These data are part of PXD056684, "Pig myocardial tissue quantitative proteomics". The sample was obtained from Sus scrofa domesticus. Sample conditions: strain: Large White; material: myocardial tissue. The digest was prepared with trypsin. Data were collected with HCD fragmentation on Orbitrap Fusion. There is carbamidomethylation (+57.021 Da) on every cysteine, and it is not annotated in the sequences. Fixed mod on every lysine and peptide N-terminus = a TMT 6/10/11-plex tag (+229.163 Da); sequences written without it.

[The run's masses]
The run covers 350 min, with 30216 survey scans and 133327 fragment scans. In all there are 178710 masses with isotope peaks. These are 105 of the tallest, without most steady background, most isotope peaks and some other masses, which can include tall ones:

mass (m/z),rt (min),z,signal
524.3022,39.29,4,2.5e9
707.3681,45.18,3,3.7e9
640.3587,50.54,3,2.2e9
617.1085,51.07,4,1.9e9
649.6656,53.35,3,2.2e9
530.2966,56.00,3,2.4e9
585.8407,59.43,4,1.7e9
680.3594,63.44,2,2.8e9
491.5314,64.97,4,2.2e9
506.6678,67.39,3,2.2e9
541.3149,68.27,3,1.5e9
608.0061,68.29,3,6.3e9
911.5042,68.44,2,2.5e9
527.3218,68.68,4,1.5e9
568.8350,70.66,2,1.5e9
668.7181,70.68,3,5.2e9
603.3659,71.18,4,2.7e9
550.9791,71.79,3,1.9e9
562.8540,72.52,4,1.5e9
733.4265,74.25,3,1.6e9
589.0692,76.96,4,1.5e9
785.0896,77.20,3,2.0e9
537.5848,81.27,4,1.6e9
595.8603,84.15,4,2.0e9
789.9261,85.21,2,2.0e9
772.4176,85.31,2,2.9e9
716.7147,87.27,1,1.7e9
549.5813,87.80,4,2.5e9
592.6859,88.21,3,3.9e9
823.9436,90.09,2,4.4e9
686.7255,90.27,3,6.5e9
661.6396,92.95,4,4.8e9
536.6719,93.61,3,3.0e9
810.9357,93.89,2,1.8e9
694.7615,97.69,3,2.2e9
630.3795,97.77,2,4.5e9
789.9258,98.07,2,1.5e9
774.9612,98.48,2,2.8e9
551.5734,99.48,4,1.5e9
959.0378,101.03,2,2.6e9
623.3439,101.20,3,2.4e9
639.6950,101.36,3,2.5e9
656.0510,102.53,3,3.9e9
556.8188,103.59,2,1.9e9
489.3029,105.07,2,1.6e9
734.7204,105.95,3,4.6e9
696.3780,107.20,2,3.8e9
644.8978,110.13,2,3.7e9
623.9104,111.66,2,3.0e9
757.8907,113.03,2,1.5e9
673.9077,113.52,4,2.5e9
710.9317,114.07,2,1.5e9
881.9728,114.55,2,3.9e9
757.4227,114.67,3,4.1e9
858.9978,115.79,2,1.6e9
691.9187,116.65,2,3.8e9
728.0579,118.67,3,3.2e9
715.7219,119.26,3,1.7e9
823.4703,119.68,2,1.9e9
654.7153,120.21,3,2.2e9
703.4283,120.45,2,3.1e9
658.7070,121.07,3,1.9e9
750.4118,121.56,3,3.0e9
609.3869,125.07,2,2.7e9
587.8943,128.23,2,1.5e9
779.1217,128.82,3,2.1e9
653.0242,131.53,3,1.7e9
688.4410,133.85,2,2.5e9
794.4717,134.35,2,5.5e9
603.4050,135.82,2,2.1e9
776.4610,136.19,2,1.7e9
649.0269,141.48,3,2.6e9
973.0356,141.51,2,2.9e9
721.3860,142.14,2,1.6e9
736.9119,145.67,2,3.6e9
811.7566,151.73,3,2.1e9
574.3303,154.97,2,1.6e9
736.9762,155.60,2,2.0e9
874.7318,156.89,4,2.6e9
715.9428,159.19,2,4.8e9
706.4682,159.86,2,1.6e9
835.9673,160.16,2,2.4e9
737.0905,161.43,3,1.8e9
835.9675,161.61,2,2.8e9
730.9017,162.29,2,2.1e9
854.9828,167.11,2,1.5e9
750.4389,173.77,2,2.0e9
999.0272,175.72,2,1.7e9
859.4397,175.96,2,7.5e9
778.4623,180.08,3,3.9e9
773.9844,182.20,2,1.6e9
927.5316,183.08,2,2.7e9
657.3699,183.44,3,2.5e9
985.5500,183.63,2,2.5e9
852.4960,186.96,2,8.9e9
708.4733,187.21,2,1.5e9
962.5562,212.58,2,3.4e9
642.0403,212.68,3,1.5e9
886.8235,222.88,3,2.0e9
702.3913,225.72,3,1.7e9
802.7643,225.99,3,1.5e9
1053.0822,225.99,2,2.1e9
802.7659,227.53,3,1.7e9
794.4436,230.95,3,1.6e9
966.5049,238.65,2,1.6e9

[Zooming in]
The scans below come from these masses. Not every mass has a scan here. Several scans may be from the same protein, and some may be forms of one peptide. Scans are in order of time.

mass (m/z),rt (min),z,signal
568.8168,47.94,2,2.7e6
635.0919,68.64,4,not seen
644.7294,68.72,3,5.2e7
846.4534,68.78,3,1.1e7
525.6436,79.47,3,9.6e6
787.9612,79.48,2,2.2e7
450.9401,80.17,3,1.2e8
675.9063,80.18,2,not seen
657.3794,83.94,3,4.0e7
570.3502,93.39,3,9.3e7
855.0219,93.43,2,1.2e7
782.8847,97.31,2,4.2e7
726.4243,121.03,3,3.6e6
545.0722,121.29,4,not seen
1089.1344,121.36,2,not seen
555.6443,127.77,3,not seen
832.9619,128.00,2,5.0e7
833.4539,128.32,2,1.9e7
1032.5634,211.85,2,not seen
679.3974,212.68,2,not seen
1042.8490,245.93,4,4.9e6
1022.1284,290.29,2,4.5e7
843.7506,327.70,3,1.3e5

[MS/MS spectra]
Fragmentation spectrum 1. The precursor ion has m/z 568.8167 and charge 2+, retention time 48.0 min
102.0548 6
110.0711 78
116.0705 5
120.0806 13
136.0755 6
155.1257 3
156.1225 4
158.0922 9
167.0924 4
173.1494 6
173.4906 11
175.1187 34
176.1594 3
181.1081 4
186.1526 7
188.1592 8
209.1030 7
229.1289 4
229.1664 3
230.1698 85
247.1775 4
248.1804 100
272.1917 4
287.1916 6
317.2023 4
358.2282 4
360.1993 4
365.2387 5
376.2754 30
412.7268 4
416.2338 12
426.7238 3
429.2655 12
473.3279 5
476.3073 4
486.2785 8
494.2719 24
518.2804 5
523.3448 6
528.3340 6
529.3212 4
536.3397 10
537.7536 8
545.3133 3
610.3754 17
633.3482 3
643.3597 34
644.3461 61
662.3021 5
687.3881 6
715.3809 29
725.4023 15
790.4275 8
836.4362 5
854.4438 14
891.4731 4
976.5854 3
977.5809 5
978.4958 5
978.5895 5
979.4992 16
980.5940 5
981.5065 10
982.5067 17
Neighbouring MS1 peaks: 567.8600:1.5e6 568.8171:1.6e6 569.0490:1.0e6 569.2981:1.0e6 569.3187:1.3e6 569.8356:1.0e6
Possible peptides:
1) GAAVDFTAR (confidence 99%)
Peak labels:
120.0806: imm. F
158.0922: y1-NH3
175.1187: y1
229.1289: y2-NH3
230.1698: intact tag
287.1916: b1
358.2282: b2
429.2655: b3
494.2719: y4
528.3340: b4
643.3597: b5
790.4275: b6
891.4731: b7
Further peaks fit a co-eluting peptide: GEIDAHEDSFK [z=3] - y1 376.2754, b2 416.2338, y2 523.3448, b3 529.3212, y3 610.3754, b4 644.3461, b5 715.3809, y4 725.4023, y5 854.4438

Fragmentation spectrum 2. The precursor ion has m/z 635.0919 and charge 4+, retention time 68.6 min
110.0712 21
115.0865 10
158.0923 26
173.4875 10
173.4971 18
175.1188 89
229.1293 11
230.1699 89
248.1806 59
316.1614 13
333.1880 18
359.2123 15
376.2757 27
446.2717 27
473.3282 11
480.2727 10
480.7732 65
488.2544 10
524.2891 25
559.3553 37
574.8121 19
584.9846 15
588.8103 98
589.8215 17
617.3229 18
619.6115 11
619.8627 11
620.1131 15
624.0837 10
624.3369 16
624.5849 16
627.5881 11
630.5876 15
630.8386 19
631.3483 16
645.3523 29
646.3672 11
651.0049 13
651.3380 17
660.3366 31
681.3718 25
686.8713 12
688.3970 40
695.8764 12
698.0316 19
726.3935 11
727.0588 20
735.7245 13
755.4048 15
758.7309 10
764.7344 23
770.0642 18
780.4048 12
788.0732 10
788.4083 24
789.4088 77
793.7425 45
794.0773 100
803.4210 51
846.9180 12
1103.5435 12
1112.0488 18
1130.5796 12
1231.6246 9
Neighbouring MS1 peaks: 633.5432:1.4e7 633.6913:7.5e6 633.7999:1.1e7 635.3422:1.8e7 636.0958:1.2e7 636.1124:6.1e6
Possible peptides:
1) EEKDSEITSTRDELLSAR (confidence 99%)
Peak labels:
158.0923: y1-NH3
175.1188: y1
229.1293: y2-NH3
230.1699: intact tag
316.1614: y3-NH3
333.1880: y3
359.2123: b1
446.2717: y4
480.7732: b4(2+)
488.2544: b2
524.2891: b5(2+)
559.3553: y5
588.8103: b6(2+)
617.3229: b12(3+)
630.5876: precursor-H2O(4+)
630.8386: precursor-NH3(4+)
645.3523: b7(2+)
660.3366: b13(3+)
681.3718: y12(2+)
686.8713: b8-H2O(2+)
688.3970: y6
695.8764: b8(2+)
698.0316: b14(3+)
735.7245: b15(3+)
764.7344: b16(3+)
780.4048: y14-H2O(2+)
788.4083: b17(3+)
789.4088: y14(2+)
803.4210: y7
846.9180: y15(2+)
1130.5796: y10-NH3
1231.6246: y11-NH3

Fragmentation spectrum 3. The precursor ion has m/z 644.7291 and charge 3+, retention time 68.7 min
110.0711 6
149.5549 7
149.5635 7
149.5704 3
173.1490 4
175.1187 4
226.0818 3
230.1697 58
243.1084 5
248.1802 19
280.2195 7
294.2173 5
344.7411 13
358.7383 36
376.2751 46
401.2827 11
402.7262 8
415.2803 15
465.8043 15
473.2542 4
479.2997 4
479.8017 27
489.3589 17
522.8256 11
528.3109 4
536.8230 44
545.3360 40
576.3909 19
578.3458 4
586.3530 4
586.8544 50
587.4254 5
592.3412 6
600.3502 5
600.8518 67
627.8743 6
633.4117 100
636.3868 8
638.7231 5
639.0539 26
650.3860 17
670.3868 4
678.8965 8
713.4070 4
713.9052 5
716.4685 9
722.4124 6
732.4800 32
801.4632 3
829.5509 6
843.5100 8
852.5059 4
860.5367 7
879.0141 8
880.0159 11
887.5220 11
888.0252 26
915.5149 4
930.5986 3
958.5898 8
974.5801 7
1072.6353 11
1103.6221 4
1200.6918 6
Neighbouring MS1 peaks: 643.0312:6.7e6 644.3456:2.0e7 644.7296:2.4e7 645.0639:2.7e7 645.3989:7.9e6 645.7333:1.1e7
Possible peptides:
1) KELENQVGSLK (confidence 99%)
Peak labels:
230.1697: intact tag
243.1084: NQ internal
294.2173: b1(2+)
358.7383: b2(2+)
376.2751: y1
415.2803: b3(2+)
479.8017: b4(2+)
489.3589: y2
528.3109: b5-NH3(2+)
536.8230: b5(2+)
576.3909: y3
587.4254: b1
592.3412: b6-NH3(2+)
600.3502: y9-NH3(2+)
600.8518: b6(2+)
633.4117: y4
638.7231: precursor-H2O(3+)
639.0539: precursor-NH3(3+)
650.3860: b7(2+)
670.3868: b8-NH3(2+)
678.8965: b8(2+)
713.4070: b9-H2O(2+)
713.9052: b9-NH3(2+)
716.4685: b2
722.4124: b9(2+)
732.4800: y5
829.5509: b3
843.5100: y6-NH3
860.5367: y6
930.5986: a4
958.5898: b4
974.5801: y7
1072.6353: b5
1103.6221: y8
1200.6918: b6

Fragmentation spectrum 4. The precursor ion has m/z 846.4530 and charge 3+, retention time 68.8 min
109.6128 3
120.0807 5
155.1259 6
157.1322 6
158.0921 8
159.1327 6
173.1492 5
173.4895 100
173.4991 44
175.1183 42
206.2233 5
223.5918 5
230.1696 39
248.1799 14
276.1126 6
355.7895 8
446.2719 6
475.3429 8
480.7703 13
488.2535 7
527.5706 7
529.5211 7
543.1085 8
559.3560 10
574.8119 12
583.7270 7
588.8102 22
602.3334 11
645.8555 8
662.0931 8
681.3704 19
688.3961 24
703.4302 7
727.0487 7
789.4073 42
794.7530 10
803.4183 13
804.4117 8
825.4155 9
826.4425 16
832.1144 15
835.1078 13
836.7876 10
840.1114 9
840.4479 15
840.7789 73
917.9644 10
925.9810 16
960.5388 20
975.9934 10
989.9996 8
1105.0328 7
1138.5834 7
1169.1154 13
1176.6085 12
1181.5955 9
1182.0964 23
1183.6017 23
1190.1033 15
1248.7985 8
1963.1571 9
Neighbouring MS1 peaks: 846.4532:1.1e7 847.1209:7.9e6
Same neutral mass as scan 2, in a different charge state and at about the same time. The peaks in common include that scan's b6(2+), y1, y4, y5, y6, y7, y12(2+) and y14(2+).
Possible peptides:
1) EEKDSEITSTRDELLSAR (confidence 90%)
Peak labels:
158.0921: y1-NH3
175.1183: y1
230.1696: intact tag
446.2719: y4
480.7703: b4(2+)
488.2535: b2
559.3560: y5
588.8102: b6(2+)
602.3334: EKD internal
681.3704: y12(2+)
688.3961: y6
727.0487: y17(3+)
789.4073: y14(2+)
803.4183: y7
840.4479: precursor-H2O(3+)
840.7789: precursor-NH3(3+)
960.5388: b4
989.9996: b13(2+)
1176.6085: b6

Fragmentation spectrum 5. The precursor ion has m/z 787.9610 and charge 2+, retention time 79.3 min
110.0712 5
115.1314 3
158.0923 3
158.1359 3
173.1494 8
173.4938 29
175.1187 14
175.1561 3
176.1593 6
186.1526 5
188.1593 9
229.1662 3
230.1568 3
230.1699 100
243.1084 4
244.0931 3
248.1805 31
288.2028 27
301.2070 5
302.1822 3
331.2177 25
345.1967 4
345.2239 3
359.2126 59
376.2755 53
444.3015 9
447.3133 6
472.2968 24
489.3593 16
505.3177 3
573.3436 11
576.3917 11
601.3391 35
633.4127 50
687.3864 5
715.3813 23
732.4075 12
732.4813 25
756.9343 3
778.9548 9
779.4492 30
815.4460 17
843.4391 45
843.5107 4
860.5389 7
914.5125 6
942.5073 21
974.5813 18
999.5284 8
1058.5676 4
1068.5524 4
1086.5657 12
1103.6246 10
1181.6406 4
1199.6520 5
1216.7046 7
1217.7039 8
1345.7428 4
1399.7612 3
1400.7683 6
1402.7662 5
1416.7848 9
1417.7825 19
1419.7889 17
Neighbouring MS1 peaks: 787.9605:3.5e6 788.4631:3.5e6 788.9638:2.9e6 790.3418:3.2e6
Compared with scan 3, the neutral mass is about 357.26 Da lighter. Shared peaks include that scan's y1, y2, y3, y4, y5, y6, y7 and y8. Moved by the same mass: that scan's b2 to 359.2126 (b1 here), b3 to 472.2968 (b2 here), b4 to 601.3391 (b3 here), b5 to 715.3813 (b4 here), b6 to 843.4391 (b5 here).
Possible peptides:
1) ELENQVGSLK (confidence 99%)
Peak labels:
230.1699: intact tag
243.1084: NQ internal
244.0931: EN internal
331.2177: a1
359.2126: b1
376.2755: y1
444.3015: a2
472.2968: b2
489.3593: y2
573.3436: a3
576.3917: y3
601.3391: b3
633.4127: y4
687.3864: a4
715.3813: b4
732.4813: y5
778.9548: precursor-H2O(2+)
779.4492: precursor-NH3(2+)
815.4460: a5
843.4391: b5
843.5107: y6-NH3
860.5389: y6
914.5125: a6
942.5073: b6
974.5813: y7
999.5284: b7
1058.5676: a8
1068.5524: b8-H2O
1086.5657: b8
1103.6246: y8
1181.6406: b9-H2O
1199.6520: b9
1216.7046: y9
1217.7039: y9 M+1

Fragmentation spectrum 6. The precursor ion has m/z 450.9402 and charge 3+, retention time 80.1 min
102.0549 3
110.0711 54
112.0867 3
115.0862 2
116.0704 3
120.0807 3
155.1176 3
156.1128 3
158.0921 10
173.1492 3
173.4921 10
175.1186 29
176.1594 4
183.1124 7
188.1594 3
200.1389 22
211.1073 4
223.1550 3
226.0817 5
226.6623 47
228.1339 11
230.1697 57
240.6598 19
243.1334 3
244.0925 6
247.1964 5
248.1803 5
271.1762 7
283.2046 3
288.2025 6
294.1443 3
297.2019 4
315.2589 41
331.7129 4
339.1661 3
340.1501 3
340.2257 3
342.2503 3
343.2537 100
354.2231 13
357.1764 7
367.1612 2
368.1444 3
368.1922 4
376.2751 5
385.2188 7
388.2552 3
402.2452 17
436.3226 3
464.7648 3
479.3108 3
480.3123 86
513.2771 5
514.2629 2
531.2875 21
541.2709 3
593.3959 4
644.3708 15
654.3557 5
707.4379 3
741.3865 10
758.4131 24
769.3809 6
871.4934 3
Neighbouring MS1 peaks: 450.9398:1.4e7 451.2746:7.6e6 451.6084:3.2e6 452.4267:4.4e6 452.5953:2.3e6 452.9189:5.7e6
Possible peptides:
1) LHINIENLR (confidence 99%)
Peak labels:
102.0549: imm. E
110.0711: imm. H
112.0867: imm. R-NH3
158.0921: y1-NH3
175.1186: y1
200.1389: IN-CO internal
226.0817: EN-H2O internal
228.1339: IN internal
230.1697: intact tag
240.6598: b2(2+)
243.1334: IE internal
244.0925: EN internal
271.1762: y2-NH3
288.2025: y2
297.2019: b3(2+)
315.2589: a1
339.1661: NIE-H2O internal
343.2537: b1
354.2231: b4(2+)
357.1764: NIE internal
385.2188: y3-NH3
402.2452: y3
480.3123: b2
513.2771: y4-H2O
514.2629: y4-NH3
531.2875: y4
593.3959: b3
644.3708: y5
707.4379: b4
741.3865: y6-NH3
758.4131: y6
871.4934: y7

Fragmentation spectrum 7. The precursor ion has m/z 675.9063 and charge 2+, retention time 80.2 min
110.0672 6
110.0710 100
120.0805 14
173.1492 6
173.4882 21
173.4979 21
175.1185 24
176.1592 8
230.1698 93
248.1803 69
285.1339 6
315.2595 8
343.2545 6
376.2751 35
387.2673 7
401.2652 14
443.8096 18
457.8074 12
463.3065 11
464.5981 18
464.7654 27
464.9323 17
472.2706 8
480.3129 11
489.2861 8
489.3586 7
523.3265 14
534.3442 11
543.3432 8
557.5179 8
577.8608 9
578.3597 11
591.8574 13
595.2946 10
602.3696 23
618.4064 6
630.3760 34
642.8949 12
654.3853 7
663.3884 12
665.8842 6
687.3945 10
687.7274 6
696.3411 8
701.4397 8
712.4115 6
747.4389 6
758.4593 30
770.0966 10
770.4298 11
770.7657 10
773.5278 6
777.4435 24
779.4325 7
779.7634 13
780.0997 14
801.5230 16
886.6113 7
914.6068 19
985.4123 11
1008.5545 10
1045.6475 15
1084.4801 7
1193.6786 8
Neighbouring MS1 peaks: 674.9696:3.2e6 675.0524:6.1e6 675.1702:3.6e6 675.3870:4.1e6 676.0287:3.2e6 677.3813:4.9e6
The same neutral mass as scan 6, in a different charge state and at about the same time. Shared peaks include scan 6's b1, b2 and y1.
Possible peptides:
1) LHINIENLR (confidence 90%)
Peak labels:
110.0710: imm. H
175.1185: y1
230.1698: intact tag
315.2595: a1
343.2545: b1
480.3129: b2
1008.5545: y8

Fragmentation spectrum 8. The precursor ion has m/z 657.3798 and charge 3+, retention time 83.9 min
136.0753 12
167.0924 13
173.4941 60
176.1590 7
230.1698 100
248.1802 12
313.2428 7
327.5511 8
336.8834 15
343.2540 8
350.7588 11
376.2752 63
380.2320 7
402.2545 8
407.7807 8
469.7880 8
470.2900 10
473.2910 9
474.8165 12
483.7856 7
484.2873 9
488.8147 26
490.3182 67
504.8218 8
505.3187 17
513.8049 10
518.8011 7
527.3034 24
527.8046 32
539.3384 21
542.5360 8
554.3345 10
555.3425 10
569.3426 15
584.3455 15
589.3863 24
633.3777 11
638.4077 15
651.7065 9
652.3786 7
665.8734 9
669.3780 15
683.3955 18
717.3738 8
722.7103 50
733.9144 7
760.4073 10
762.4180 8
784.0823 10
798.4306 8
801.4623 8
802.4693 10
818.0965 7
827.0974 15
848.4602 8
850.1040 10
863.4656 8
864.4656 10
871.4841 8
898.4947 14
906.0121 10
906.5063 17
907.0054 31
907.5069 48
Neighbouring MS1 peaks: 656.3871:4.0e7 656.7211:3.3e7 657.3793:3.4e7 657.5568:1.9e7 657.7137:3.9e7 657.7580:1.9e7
Possible peptides:
1) LKFEMTEQEK (confidence 99%)
Peak labels:
230.1698: intact tag
343.2540: b1
350.7588: b2(2+)
376.2752: y1
488.8147: b4(2+)
505.3187: y2
554.3345: b5(2+)
633.3777: y3
651.7065: precursor-NH3(3+)
669.3780: b7(2+)
762.4180: y4
863.4656: y5

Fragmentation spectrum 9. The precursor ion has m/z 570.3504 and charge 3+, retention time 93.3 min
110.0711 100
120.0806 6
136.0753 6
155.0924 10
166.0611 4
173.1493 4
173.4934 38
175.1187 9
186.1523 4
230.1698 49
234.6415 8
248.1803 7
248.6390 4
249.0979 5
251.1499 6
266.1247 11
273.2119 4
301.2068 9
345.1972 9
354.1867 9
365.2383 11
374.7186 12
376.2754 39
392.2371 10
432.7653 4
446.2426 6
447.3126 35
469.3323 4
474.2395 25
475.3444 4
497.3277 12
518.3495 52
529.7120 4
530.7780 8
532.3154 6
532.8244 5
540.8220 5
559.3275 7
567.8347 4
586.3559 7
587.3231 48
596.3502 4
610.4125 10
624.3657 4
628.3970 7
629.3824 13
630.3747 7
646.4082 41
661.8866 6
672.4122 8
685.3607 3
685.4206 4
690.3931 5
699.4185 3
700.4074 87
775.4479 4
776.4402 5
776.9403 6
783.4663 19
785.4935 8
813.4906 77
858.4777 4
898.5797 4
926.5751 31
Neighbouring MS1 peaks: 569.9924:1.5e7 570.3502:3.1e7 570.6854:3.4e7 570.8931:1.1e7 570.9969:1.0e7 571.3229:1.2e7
Possible peptides:
1) DEILLLHQAAK (confidence 99%)
Peak labels:
110.0711: imm. H
230.1698: intact tag
251.1499: LH internal
266.1247: HQ internal
345.1972: b1
376.2754: y1
392.2371: y5(2+)
446.2426: a2
447.3126: y2
474.2395: b2
518.3495: y3
532.3154: b7(2+)
559.3275: a3
587.3231: b3
596.3502: b8(2+)
628.3970: y4-H2O
629.3824: y4-NH3
646.4082: y4
672.4122: a4
700.4074: b4
783.4663: y5
785.4935: a5
813.4906: b5
898.5797: a6
926.5751: b6

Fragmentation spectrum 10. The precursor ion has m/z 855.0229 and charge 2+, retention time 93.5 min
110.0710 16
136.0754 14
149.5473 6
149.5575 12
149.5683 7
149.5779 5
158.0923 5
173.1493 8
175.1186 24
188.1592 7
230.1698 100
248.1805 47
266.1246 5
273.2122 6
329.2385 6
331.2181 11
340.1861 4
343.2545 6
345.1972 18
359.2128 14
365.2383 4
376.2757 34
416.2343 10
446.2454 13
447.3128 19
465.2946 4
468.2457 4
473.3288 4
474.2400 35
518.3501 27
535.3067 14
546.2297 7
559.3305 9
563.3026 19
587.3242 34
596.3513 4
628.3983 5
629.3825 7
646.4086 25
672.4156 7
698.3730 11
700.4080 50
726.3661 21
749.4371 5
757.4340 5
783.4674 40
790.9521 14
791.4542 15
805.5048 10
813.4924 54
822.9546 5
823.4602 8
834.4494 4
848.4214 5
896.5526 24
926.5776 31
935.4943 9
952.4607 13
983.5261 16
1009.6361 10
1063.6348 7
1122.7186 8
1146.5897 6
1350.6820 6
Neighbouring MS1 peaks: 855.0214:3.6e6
Same neutral mass as scan 9, in a different charge state and at about the same time. Shared peaks include that scan's b5, b6, b8(2+), y1, y2, y3, y4 and y5.
Possible peptides:
1) DEILLLHQAAK (confidence 99%)
Peak labels:
110.0710: imm. H
230.1698: intact tag
266.1246: HQ internal
345.1972: b1
376.2757: y1
446.2454: a2
447.3128: y2
474.2400: b2
518.3501: y3
559.3305: a3
587.3242: b3
596.3513: b8(2+)
628.3983: y4-H2O
629.3825: y4-NH3
646.4086: y4
672.4156: a4
700.4080: b4
783.4674: y5
813.4924: b5
896.5526: y6
926.5776: b6
1009.6361: y7
1063.6348: b7
1122.7186: y8
Further peaks fit a co-eluting peptide: EGFYPEIQGNVAR [z=2] - y1 175.1186, b2 416.2343, b3 563.3026, b4 726.3661, y7 757.4340, b6 952.4607, y9 983.5261, y10 1146.5897, y12 1350.6820

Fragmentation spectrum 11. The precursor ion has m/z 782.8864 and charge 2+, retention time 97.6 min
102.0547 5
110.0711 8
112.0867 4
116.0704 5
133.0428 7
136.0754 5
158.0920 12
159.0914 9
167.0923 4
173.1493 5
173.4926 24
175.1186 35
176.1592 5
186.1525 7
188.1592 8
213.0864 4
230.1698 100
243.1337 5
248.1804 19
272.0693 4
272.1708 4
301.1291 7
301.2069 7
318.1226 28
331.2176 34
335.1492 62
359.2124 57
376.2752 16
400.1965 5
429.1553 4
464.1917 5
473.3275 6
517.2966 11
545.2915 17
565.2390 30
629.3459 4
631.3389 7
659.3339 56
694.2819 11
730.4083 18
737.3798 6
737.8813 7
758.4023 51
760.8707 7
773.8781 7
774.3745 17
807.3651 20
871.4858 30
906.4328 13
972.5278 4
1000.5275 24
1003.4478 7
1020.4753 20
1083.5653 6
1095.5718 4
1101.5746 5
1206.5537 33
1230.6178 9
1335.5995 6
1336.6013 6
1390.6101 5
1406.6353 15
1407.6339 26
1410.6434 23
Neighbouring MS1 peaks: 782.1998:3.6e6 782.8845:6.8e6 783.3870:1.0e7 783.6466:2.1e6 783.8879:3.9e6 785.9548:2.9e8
Possible peptides:
1) EWNVLETECR (confidence 99%)
Peak labels:
102.0547: imm. E
112.0867: imm. R-NH3
133.0428: imm. C(cam)
158.0920: y1-NH3
159.0914: imm. W
175.1186: y1
230.1698: intact tag
243.1337: LE internal
301.1291: WN internal
318.1226: y2-NH3
331.2176: a1
335.1492: y2
359.2124: b1
400.1965: WNV internal
464.1917: y3
517.2966: a2
545.2915: b2
565.2390: y4
631.3389: a3
659.3339: b3
694.2819: y5
730.4083: a4
758.4023: b4
773.8781: precursor-H2O(2+)
774.3745: precursor-NH3(2+)
807.3651: y6
871.4858: b5
906.4328: y7
972.5278: a6
1000.5275: b6
1003.4478: y8-NH3
1020.4753: y8
1083.5653: b7-H2O
1101.5746: b7
1206.5537: y9
1230.6178: b8

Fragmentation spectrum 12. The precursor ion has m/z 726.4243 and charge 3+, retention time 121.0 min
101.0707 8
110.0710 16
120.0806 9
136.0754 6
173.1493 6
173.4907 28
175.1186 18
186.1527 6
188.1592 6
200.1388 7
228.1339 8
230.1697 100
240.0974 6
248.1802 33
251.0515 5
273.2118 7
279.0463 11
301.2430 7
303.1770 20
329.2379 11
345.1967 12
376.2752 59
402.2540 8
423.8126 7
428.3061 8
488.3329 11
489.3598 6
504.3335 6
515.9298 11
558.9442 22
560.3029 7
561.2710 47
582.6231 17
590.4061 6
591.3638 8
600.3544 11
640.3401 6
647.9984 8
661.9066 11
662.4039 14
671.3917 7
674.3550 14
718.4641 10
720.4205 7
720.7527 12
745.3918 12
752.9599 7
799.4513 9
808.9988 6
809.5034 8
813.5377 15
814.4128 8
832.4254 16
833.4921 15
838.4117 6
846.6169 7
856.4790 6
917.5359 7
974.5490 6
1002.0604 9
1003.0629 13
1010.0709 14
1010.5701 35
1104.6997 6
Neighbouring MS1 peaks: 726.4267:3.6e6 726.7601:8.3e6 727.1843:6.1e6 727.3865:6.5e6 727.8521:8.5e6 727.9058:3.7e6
Possible peptides:
1) DTDIASLQEELKK (confidence 98%)
Peak labels:
101.0707: imm. Q
230.1697: intact tag
345.1967: b1
376.2752: y1
423.8126: y3(2+)
488.3329: y4(2+)
561.2710: b3
674.3550: b4
720.4205: precursor-H2O(3+)
720.7527: precursor-NH3(3+)
745.3918: b5
808.9988: y10(2+)
809.5034: y10(2+) M+1
814.4128: b6-H2O
832.4254: b6
846.6169: y3
1104.6997: y5

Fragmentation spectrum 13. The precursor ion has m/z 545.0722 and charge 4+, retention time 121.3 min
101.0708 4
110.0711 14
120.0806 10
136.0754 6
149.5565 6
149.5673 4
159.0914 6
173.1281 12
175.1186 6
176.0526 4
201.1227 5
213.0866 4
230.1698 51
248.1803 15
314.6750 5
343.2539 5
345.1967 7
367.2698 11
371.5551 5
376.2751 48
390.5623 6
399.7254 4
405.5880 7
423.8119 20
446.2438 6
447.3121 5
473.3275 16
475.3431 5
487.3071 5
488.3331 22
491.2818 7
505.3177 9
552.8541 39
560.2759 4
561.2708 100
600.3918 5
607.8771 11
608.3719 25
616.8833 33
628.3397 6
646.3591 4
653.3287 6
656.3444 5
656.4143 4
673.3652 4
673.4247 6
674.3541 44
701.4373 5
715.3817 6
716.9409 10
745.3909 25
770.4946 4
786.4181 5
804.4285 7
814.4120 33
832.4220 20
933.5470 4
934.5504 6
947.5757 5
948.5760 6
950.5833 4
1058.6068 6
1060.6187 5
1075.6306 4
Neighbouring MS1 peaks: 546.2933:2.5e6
Same neutral mass as scan 12, in a different charge state and at about the same time. The peaks in common include scan 12's b1, b3, b4, b5, b6, y1, y3(2+) and y4(2+).
Possible peptides:
1) DTDIASLQEELKK (confidence 99%)
Peak labels:
101.0708: imm. Q
173.1281: SL-CO internal
201.1227: SL internal
230.1698: intact tag
345.1967: b1
367.2698: y2(2+)
376.2751: y1
423.8119: y3(2+)
446.2438: b2
488.3331: y4(2+)
552.8541: y5(2+)
561.2708: b3
600.3918: ELK internal
607.8771: y6-H2O(2+)
608.3719: y6-NH3(2+)
616.8833: y6(2+)
646.3591: a4
656.3444: b4-H2O
673.4247: y7(2+)
674.3541: b4
716.9409: y8(2+)
745.3909: b5
804.4285: a6
814.4120: b6-H2O
832.4220: b6

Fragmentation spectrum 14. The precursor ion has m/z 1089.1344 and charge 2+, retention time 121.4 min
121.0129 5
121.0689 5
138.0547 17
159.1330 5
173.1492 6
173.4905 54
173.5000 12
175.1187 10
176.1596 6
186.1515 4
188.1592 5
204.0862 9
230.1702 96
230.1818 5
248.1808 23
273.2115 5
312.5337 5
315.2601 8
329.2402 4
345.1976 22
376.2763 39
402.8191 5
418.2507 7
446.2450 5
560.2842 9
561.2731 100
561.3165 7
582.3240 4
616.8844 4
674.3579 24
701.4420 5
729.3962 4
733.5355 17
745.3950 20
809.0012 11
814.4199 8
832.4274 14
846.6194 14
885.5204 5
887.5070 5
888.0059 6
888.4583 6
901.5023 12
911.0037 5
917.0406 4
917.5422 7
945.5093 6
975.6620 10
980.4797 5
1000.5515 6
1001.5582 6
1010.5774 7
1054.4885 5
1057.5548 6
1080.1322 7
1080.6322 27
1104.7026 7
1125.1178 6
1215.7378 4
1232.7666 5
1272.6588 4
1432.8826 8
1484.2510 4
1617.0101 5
Same neutral mass as scan 12, at another charge and at about the same time. Shared peaks include scan 12's b3, b4, b5, b6, y1, y3, y5 and y10(2+).
Possible peptides:
1) DTDIASLQEELKK (confidence 99%)
Peak labels:
230.1702: intact tag
345.1976: b1
376.2763: y1
418.2507: a2
446.2450: b2
561.2731: b3
616.8844: y6(2+)
674.3579: b4
733.5355: y2
745.3950: b5
809.0012: y10(2+)
814.4199: b6-H2O
832.4274: b6
846.6194: y3
901.5023: b12(2+)
917.0406: y12(2+)
917.5422: y12(2+) M+1
945.5093: b7
975.6620: y4
1080.1322: precursor-H2O(2+)
1080.6322: precursor-NH3(2+)
1104.7026: y5
1215.7378: y6-NH3
1232.7666: y6
1432.8826: y8
1617.0101: y10

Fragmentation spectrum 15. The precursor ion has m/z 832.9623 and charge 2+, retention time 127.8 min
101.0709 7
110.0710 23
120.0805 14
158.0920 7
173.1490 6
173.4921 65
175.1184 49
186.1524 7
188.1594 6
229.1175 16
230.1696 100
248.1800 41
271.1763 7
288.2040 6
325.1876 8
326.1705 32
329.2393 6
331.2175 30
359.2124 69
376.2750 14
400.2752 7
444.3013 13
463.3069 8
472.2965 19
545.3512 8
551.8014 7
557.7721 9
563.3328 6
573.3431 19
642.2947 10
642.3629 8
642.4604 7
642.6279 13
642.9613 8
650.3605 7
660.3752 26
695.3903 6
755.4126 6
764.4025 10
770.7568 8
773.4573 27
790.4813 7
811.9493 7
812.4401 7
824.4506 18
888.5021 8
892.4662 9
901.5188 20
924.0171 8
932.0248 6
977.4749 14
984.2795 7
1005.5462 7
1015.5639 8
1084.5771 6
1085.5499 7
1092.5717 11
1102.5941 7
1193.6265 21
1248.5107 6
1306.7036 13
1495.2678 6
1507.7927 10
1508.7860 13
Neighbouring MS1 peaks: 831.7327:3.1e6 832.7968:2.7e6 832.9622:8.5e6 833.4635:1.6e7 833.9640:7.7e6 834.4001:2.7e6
Possible peptides:
1) EITSLQNSFQLR (confidence 99%)
Peak labels:
101.0709: imm. Q
120.0805: imm. F
158.0920: y1-NH3
175.1184: y1
230.1696: intact tag
271.1763: y2-NH3
288.2040: y2
331.2175: a1
359.2124: b1
444.3013: a2
472.2965: b2
545.3512: a3
563.3328: y4
573.3431: b3
642.3629: b4-H2O
650.3605: y5
660.3752: b4
764.4025: y6
773.4573: b5
824.4506: precursor-NH3(2+)
892.4662: y7
901.5188: b6
1005.5462: y8
1015.5639: b7
1084.5771: b8-H2O
1092.5717: y9
1102.5941: b8
1193.6265: y10
1306.7036: y11

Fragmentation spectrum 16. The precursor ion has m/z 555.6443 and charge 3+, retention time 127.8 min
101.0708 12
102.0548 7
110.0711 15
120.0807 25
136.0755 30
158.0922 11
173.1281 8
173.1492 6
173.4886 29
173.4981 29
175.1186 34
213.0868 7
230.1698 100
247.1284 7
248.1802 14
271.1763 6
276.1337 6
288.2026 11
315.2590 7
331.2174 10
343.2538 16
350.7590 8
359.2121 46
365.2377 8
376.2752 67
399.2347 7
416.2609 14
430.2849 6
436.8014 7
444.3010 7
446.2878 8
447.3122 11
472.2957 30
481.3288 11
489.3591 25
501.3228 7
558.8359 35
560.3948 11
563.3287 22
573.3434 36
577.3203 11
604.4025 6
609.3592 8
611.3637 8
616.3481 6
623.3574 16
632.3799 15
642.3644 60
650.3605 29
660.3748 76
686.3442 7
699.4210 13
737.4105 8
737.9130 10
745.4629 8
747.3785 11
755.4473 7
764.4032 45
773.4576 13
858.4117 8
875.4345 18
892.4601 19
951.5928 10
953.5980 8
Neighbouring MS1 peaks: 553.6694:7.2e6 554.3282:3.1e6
Same neutral mass as scan 15, in a different charge state and at about the same time. Shared peaks include that scan's b4, b5, y1, y2, y4, y5, y6 and y7.
Possible peptides:
1) EITSLQNSFQLR (confidence 99%)
Peak labels:
101.0708: imm. Q
102.0548: imm. E
120.0807: imm. F
158.0922: y1-NH3
175.1186: y1
230.1698: intact tag
271.1763: y2-NH3
276.1337: FQ internal
288.2026: y2
331.2174: a1
359.2121: b1
399.2347: y3-NH3
416.2609: y3
444.3010: a2
472.2957: b2
563.3287: y4
573.3434: b3
632.3799: a4
642.3644: b4-H2O
650.3605: y5
660.3748: b4
745.4629: a5
747.3785: y6-NH3
755.4473: b5-H2O
764.4032: y6
773.4576: b5
875.4345: y7-NH3
892.4601: y7

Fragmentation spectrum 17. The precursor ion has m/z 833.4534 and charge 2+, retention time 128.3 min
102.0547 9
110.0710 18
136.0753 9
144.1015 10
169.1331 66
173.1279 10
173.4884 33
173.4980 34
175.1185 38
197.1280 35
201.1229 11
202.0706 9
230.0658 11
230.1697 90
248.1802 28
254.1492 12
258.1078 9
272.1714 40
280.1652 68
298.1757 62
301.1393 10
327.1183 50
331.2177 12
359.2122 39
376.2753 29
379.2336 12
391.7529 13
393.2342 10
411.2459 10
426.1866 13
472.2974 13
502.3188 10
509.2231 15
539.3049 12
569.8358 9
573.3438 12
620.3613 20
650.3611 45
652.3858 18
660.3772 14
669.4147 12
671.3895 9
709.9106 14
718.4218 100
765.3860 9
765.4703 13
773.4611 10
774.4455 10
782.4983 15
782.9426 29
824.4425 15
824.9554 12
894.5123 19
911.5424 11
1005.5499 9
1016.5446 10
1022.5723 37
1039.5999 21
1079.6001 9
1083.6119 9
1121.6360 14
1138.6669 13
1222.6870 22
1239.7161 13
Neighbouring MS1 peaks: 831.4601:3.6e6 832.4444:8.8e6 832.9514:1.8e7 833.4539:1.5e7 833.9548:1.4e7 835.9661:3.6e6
Compared with scan 16, the neutral mass is about 0.98 Da heavier. Recurring here: scan 16's b1, b2, b3, b4, b5, y1 and y5. Moved by the same mass: scan 16's y6 to 765.3860.
Possible peptides:
1) EITSLQN[Deamidated]SFQLR (confidence 99%)
Peak labels:
102.0547: imm. E
175.1185: y1
230.1697: intact tag
331.2177: a1
359.2122: b1
472.2974: b2
573.3438: b3
650.3611: y5
660.3772: b4
765.3860: y6
773.4611: b5
824.4425: precursor-H2O(2+)
1016.5446: b7

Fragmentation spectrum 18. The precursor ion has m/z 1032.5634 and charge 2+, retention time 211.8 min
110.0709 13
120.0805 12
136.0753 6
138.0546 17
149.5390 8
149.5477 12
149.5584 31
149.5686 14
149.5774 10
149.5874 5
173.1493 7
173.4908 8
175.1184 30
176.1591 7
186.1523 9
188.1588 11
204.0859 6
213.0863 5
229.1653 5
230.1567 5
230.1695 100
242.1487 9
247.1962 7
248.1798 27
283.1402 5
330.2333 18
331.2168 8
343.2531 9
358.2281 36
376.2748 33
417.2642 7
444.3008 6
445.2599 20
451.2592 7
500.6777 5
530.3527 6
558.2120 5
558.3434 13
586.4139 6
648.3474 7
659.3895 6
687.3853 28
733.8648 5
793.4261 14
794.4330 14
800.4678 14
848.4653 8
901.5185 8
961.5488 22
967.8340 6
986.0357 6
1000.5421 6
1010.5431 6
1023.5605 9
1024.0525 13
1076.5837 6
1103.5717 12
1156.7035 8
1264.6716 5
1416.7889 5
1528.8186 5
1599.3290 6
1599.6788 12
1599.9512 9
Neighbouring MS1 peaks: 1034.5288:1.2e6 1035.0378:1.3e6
Possible peptides:
1) QSLELTSDLSILQMTR (confidence 99%)
Peak labels:
175.1184: y1
230.1695: intact tag
330.2333: a1
358.2281: b1
417.2642: a2
445.2599: b2
530.3527: a3
558.3434: b3
648.3474: y5
659.3895: a4
687.3853: b4
800.4678: b5
848.4653: y7
901.5185: b6
961.5488: y8
1023.5605: precursor-H2O(2+)
1024.0525: precursor-NH3(2+)
1076.5837: y9
1103.5717: b8

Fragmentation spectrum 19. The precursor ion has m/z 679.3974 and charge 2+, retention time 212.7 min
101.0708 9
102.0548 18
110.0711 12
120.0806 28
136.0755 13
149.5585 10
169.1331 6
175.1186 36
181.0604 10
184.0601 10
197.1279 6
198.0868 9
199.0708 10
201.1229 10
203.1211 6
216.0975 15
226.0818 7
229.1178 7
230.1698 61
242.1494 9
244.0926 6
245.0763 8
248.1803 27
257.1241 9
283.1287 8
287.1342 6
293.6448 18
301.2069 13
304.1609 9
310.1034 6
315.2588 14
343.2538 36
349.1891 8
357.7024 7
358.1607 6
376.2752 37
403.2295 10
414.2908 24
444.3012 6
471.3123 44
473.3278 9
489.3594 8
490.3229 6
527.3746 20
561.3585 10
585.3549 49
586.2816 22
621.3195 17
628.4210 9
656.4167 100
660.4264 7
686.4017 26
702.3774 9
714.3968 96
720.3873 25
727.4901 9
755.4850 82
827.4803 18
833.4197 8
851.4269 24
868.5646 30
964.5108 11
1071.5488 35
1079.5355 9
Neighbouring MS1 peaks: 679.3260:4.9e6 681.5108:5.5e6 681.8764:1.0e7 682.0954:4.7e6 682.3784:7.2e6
Possible peptides:
1) AILEVLQSQGA (confidence 99%)
Peak labels:
101.0708: imm. Q
102.0548: imm. E
230.1698: intact tag
257.1241: y3-H2O
301.2069: b1
414.2908: b2
527.3746: b3
586.2816: y6-NH3
628.4210: a4
656.4167: b4
702.3774: y7
727.4901: a5
755.4850: b5
868.5646: b6

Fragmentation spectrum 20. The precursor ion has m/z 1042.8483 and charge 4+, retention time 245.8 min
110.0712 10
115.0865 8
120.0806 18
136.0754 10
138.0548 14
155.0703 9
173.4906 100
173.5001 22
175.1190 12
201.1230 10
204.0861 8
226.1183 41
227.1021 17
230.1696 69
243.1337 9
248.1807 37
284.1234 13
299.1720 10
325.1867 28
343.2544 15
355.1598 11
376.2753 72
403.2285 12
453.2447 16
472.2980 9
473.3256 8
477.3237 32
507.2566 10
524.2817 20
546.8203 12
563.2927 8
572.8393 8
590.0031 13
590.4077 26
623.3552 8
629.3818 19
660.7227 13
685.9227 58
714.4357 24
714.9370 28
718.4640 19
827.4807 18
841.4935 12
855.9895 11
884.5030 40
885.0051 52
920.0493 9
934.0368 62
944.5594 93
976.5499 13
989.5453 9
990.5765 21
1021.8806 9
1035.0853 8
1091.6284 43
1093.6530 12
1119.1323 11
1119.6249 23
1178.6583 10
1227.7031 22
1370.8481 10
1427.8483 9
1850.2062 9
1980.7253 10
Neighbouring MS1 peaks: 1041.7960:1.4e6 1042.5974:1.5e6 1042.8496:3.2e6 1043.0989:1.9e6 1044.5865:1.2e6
Possible peptides:
1) IKQDSNLIGPEGGVLSSTVVPQVQAVFPEGALTK with an M+2 precursor (confidence 98%)
Peak labels:
120.0806: imm. F
201.1230: LS internal
226.1183: PQ internal
227.1021: PE internal
230.1696: intact tag
284.1234: GPE internal
299.1720: VQA internal
325.1867: VPQ internal
343.2544: b1
355.1598: PEGA internal
376.2753: y1
453.2447: PQVQ internal
472.2980: b4(2+)
477.3237: y2
524.2817: PQVQA internal
572.8393: b6(2+)
590.4077: y3
629.3818: b7(2+)
685.9227: b8(2+)
714.4357: b9(2+)
714.9370: b9(2+) M+1
718.4640: y5
827.4807: b11(2+)
855.9895: b12(2+)
884.5030: b13(2+)
885.0051: b13(2+) M+1
934.0368: b14(2+)
944.5594: y7
990.5765: b15(2+)
1091.6284: y8
1119.1323: b18-H2O(2+)
1119.6249: b18-NH3(2+)
1370.8481: b8
1427.8483: b9

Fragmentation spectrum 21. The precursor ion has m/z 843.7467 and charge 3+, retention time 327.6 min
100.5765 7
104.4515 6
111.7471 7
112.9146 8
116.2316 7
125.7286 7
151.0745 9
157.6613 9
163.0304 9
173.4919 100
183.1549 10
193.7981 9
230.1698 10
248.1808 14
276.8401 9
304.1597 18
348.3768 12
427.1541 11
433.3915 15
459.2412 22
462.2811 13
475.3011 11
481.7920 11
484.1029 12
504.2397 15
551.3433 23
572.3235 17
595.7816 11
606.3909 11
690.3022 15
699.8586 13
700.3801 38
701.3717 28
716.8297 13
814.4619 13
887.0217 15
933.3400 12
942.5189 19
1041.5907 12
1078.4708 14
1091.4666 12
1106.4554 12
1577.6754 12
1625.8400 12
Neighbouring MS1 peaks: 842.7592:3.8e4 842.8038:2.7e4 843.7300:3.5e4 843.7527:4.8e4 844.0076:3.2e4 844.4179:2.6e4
Possible peptides:
1) NDIPAEGNYDPRAGEVSPNER (confidence 30%)
2) NDLQLQVQAEQDNLADAEER with an M+1 precursor (confidence 25%)
3) other (confidence 45%)
Different peptides fit this precursor.
Peak labels for the leading candidate:
230.1698: intact tag
304.1597: y2
459.2412: b2
572.3235: b3
701.3717: y6

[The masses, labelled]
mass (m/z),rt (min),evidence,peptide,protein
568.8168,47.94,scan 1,GAAVDFTAR,Ankyrin-2 (A0A8D0N9J0)
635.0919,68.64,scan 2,EEKDSEITSTRDELLSAR,SLMAP
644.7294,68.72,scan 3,KELENQVGSLK,SLMAP
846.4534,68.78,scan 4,EEKDSEITSTRDELLSAR,SLMAP
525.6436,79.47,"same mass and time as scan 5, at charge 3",ELENQVGSLK,SLMAP
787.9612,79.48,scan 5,ELENQVGSLK,SLMAP
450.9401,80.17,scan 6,LHINIENLR,SLMAP
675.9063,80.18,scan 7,LHINIENLR,SLMAP
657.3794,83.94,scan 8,LKFEMTEQEK,SLMAP
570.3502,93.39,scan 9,DEILLLHQAAK,SLMAP
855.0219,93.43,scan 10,DEILLLHQAAK,SLMAP
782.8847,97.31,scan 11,EWNVLETECR,SLMAP
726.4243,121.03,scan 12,DTDIASLQEELKK,SLMAP
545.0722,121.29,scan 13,DTDIASLQEELKK,SLMAP
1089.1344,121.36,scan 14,DTDIASLQEELKK,SLMAP
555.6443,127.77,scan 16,EITSLQNSFQLR,SLMAP
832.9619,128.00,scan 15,EITSLQNSFQLR,SLMAP
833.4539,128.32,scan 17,EITSLQN[Deamidated]SFQLR,SLMAP
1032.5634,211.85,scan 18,QSLELTSDLSILQMTR,SLMAP
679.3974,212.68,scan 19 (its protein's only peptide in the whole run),AILEVLQSQGA,TKFC (rests on one peptide)
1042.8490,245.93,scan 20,IKQDSNLIGPEGGVLSSTVVPQVQAVFPEGALTK with an M+2 precursor,Ankyrin-2 (A0A8D0N9J0)
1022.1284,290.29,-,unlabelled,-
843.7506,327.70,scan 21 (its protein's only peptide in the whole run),NDIPAEGNYDPRAGEVSPNER (only a guess),"Leucine-rich repeat-containing protein 66 (A0A8D1XEV7), if the peptide is right (rests on one peptide)"

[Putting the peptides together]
- Scans 1 and 20: 2 peptides of Ankyrin-2 (A0A8D0N9J0). These scans cover residues 271-279 and 1184-1217 of its 4071 residues.
- Scans 2, 3, 4, 5, 6, 7, 8, 9, 10, 11, 12, 13, 14, 15, 16, 17 and 18: 10 peptides of Sarcolemmal membrane-associated protein (SLMAP, A0A8D0M0R7). These scans cover residues 572-609, 616-628, 646-657, 682-691, 717-743 and 783-792 of its 871 residues.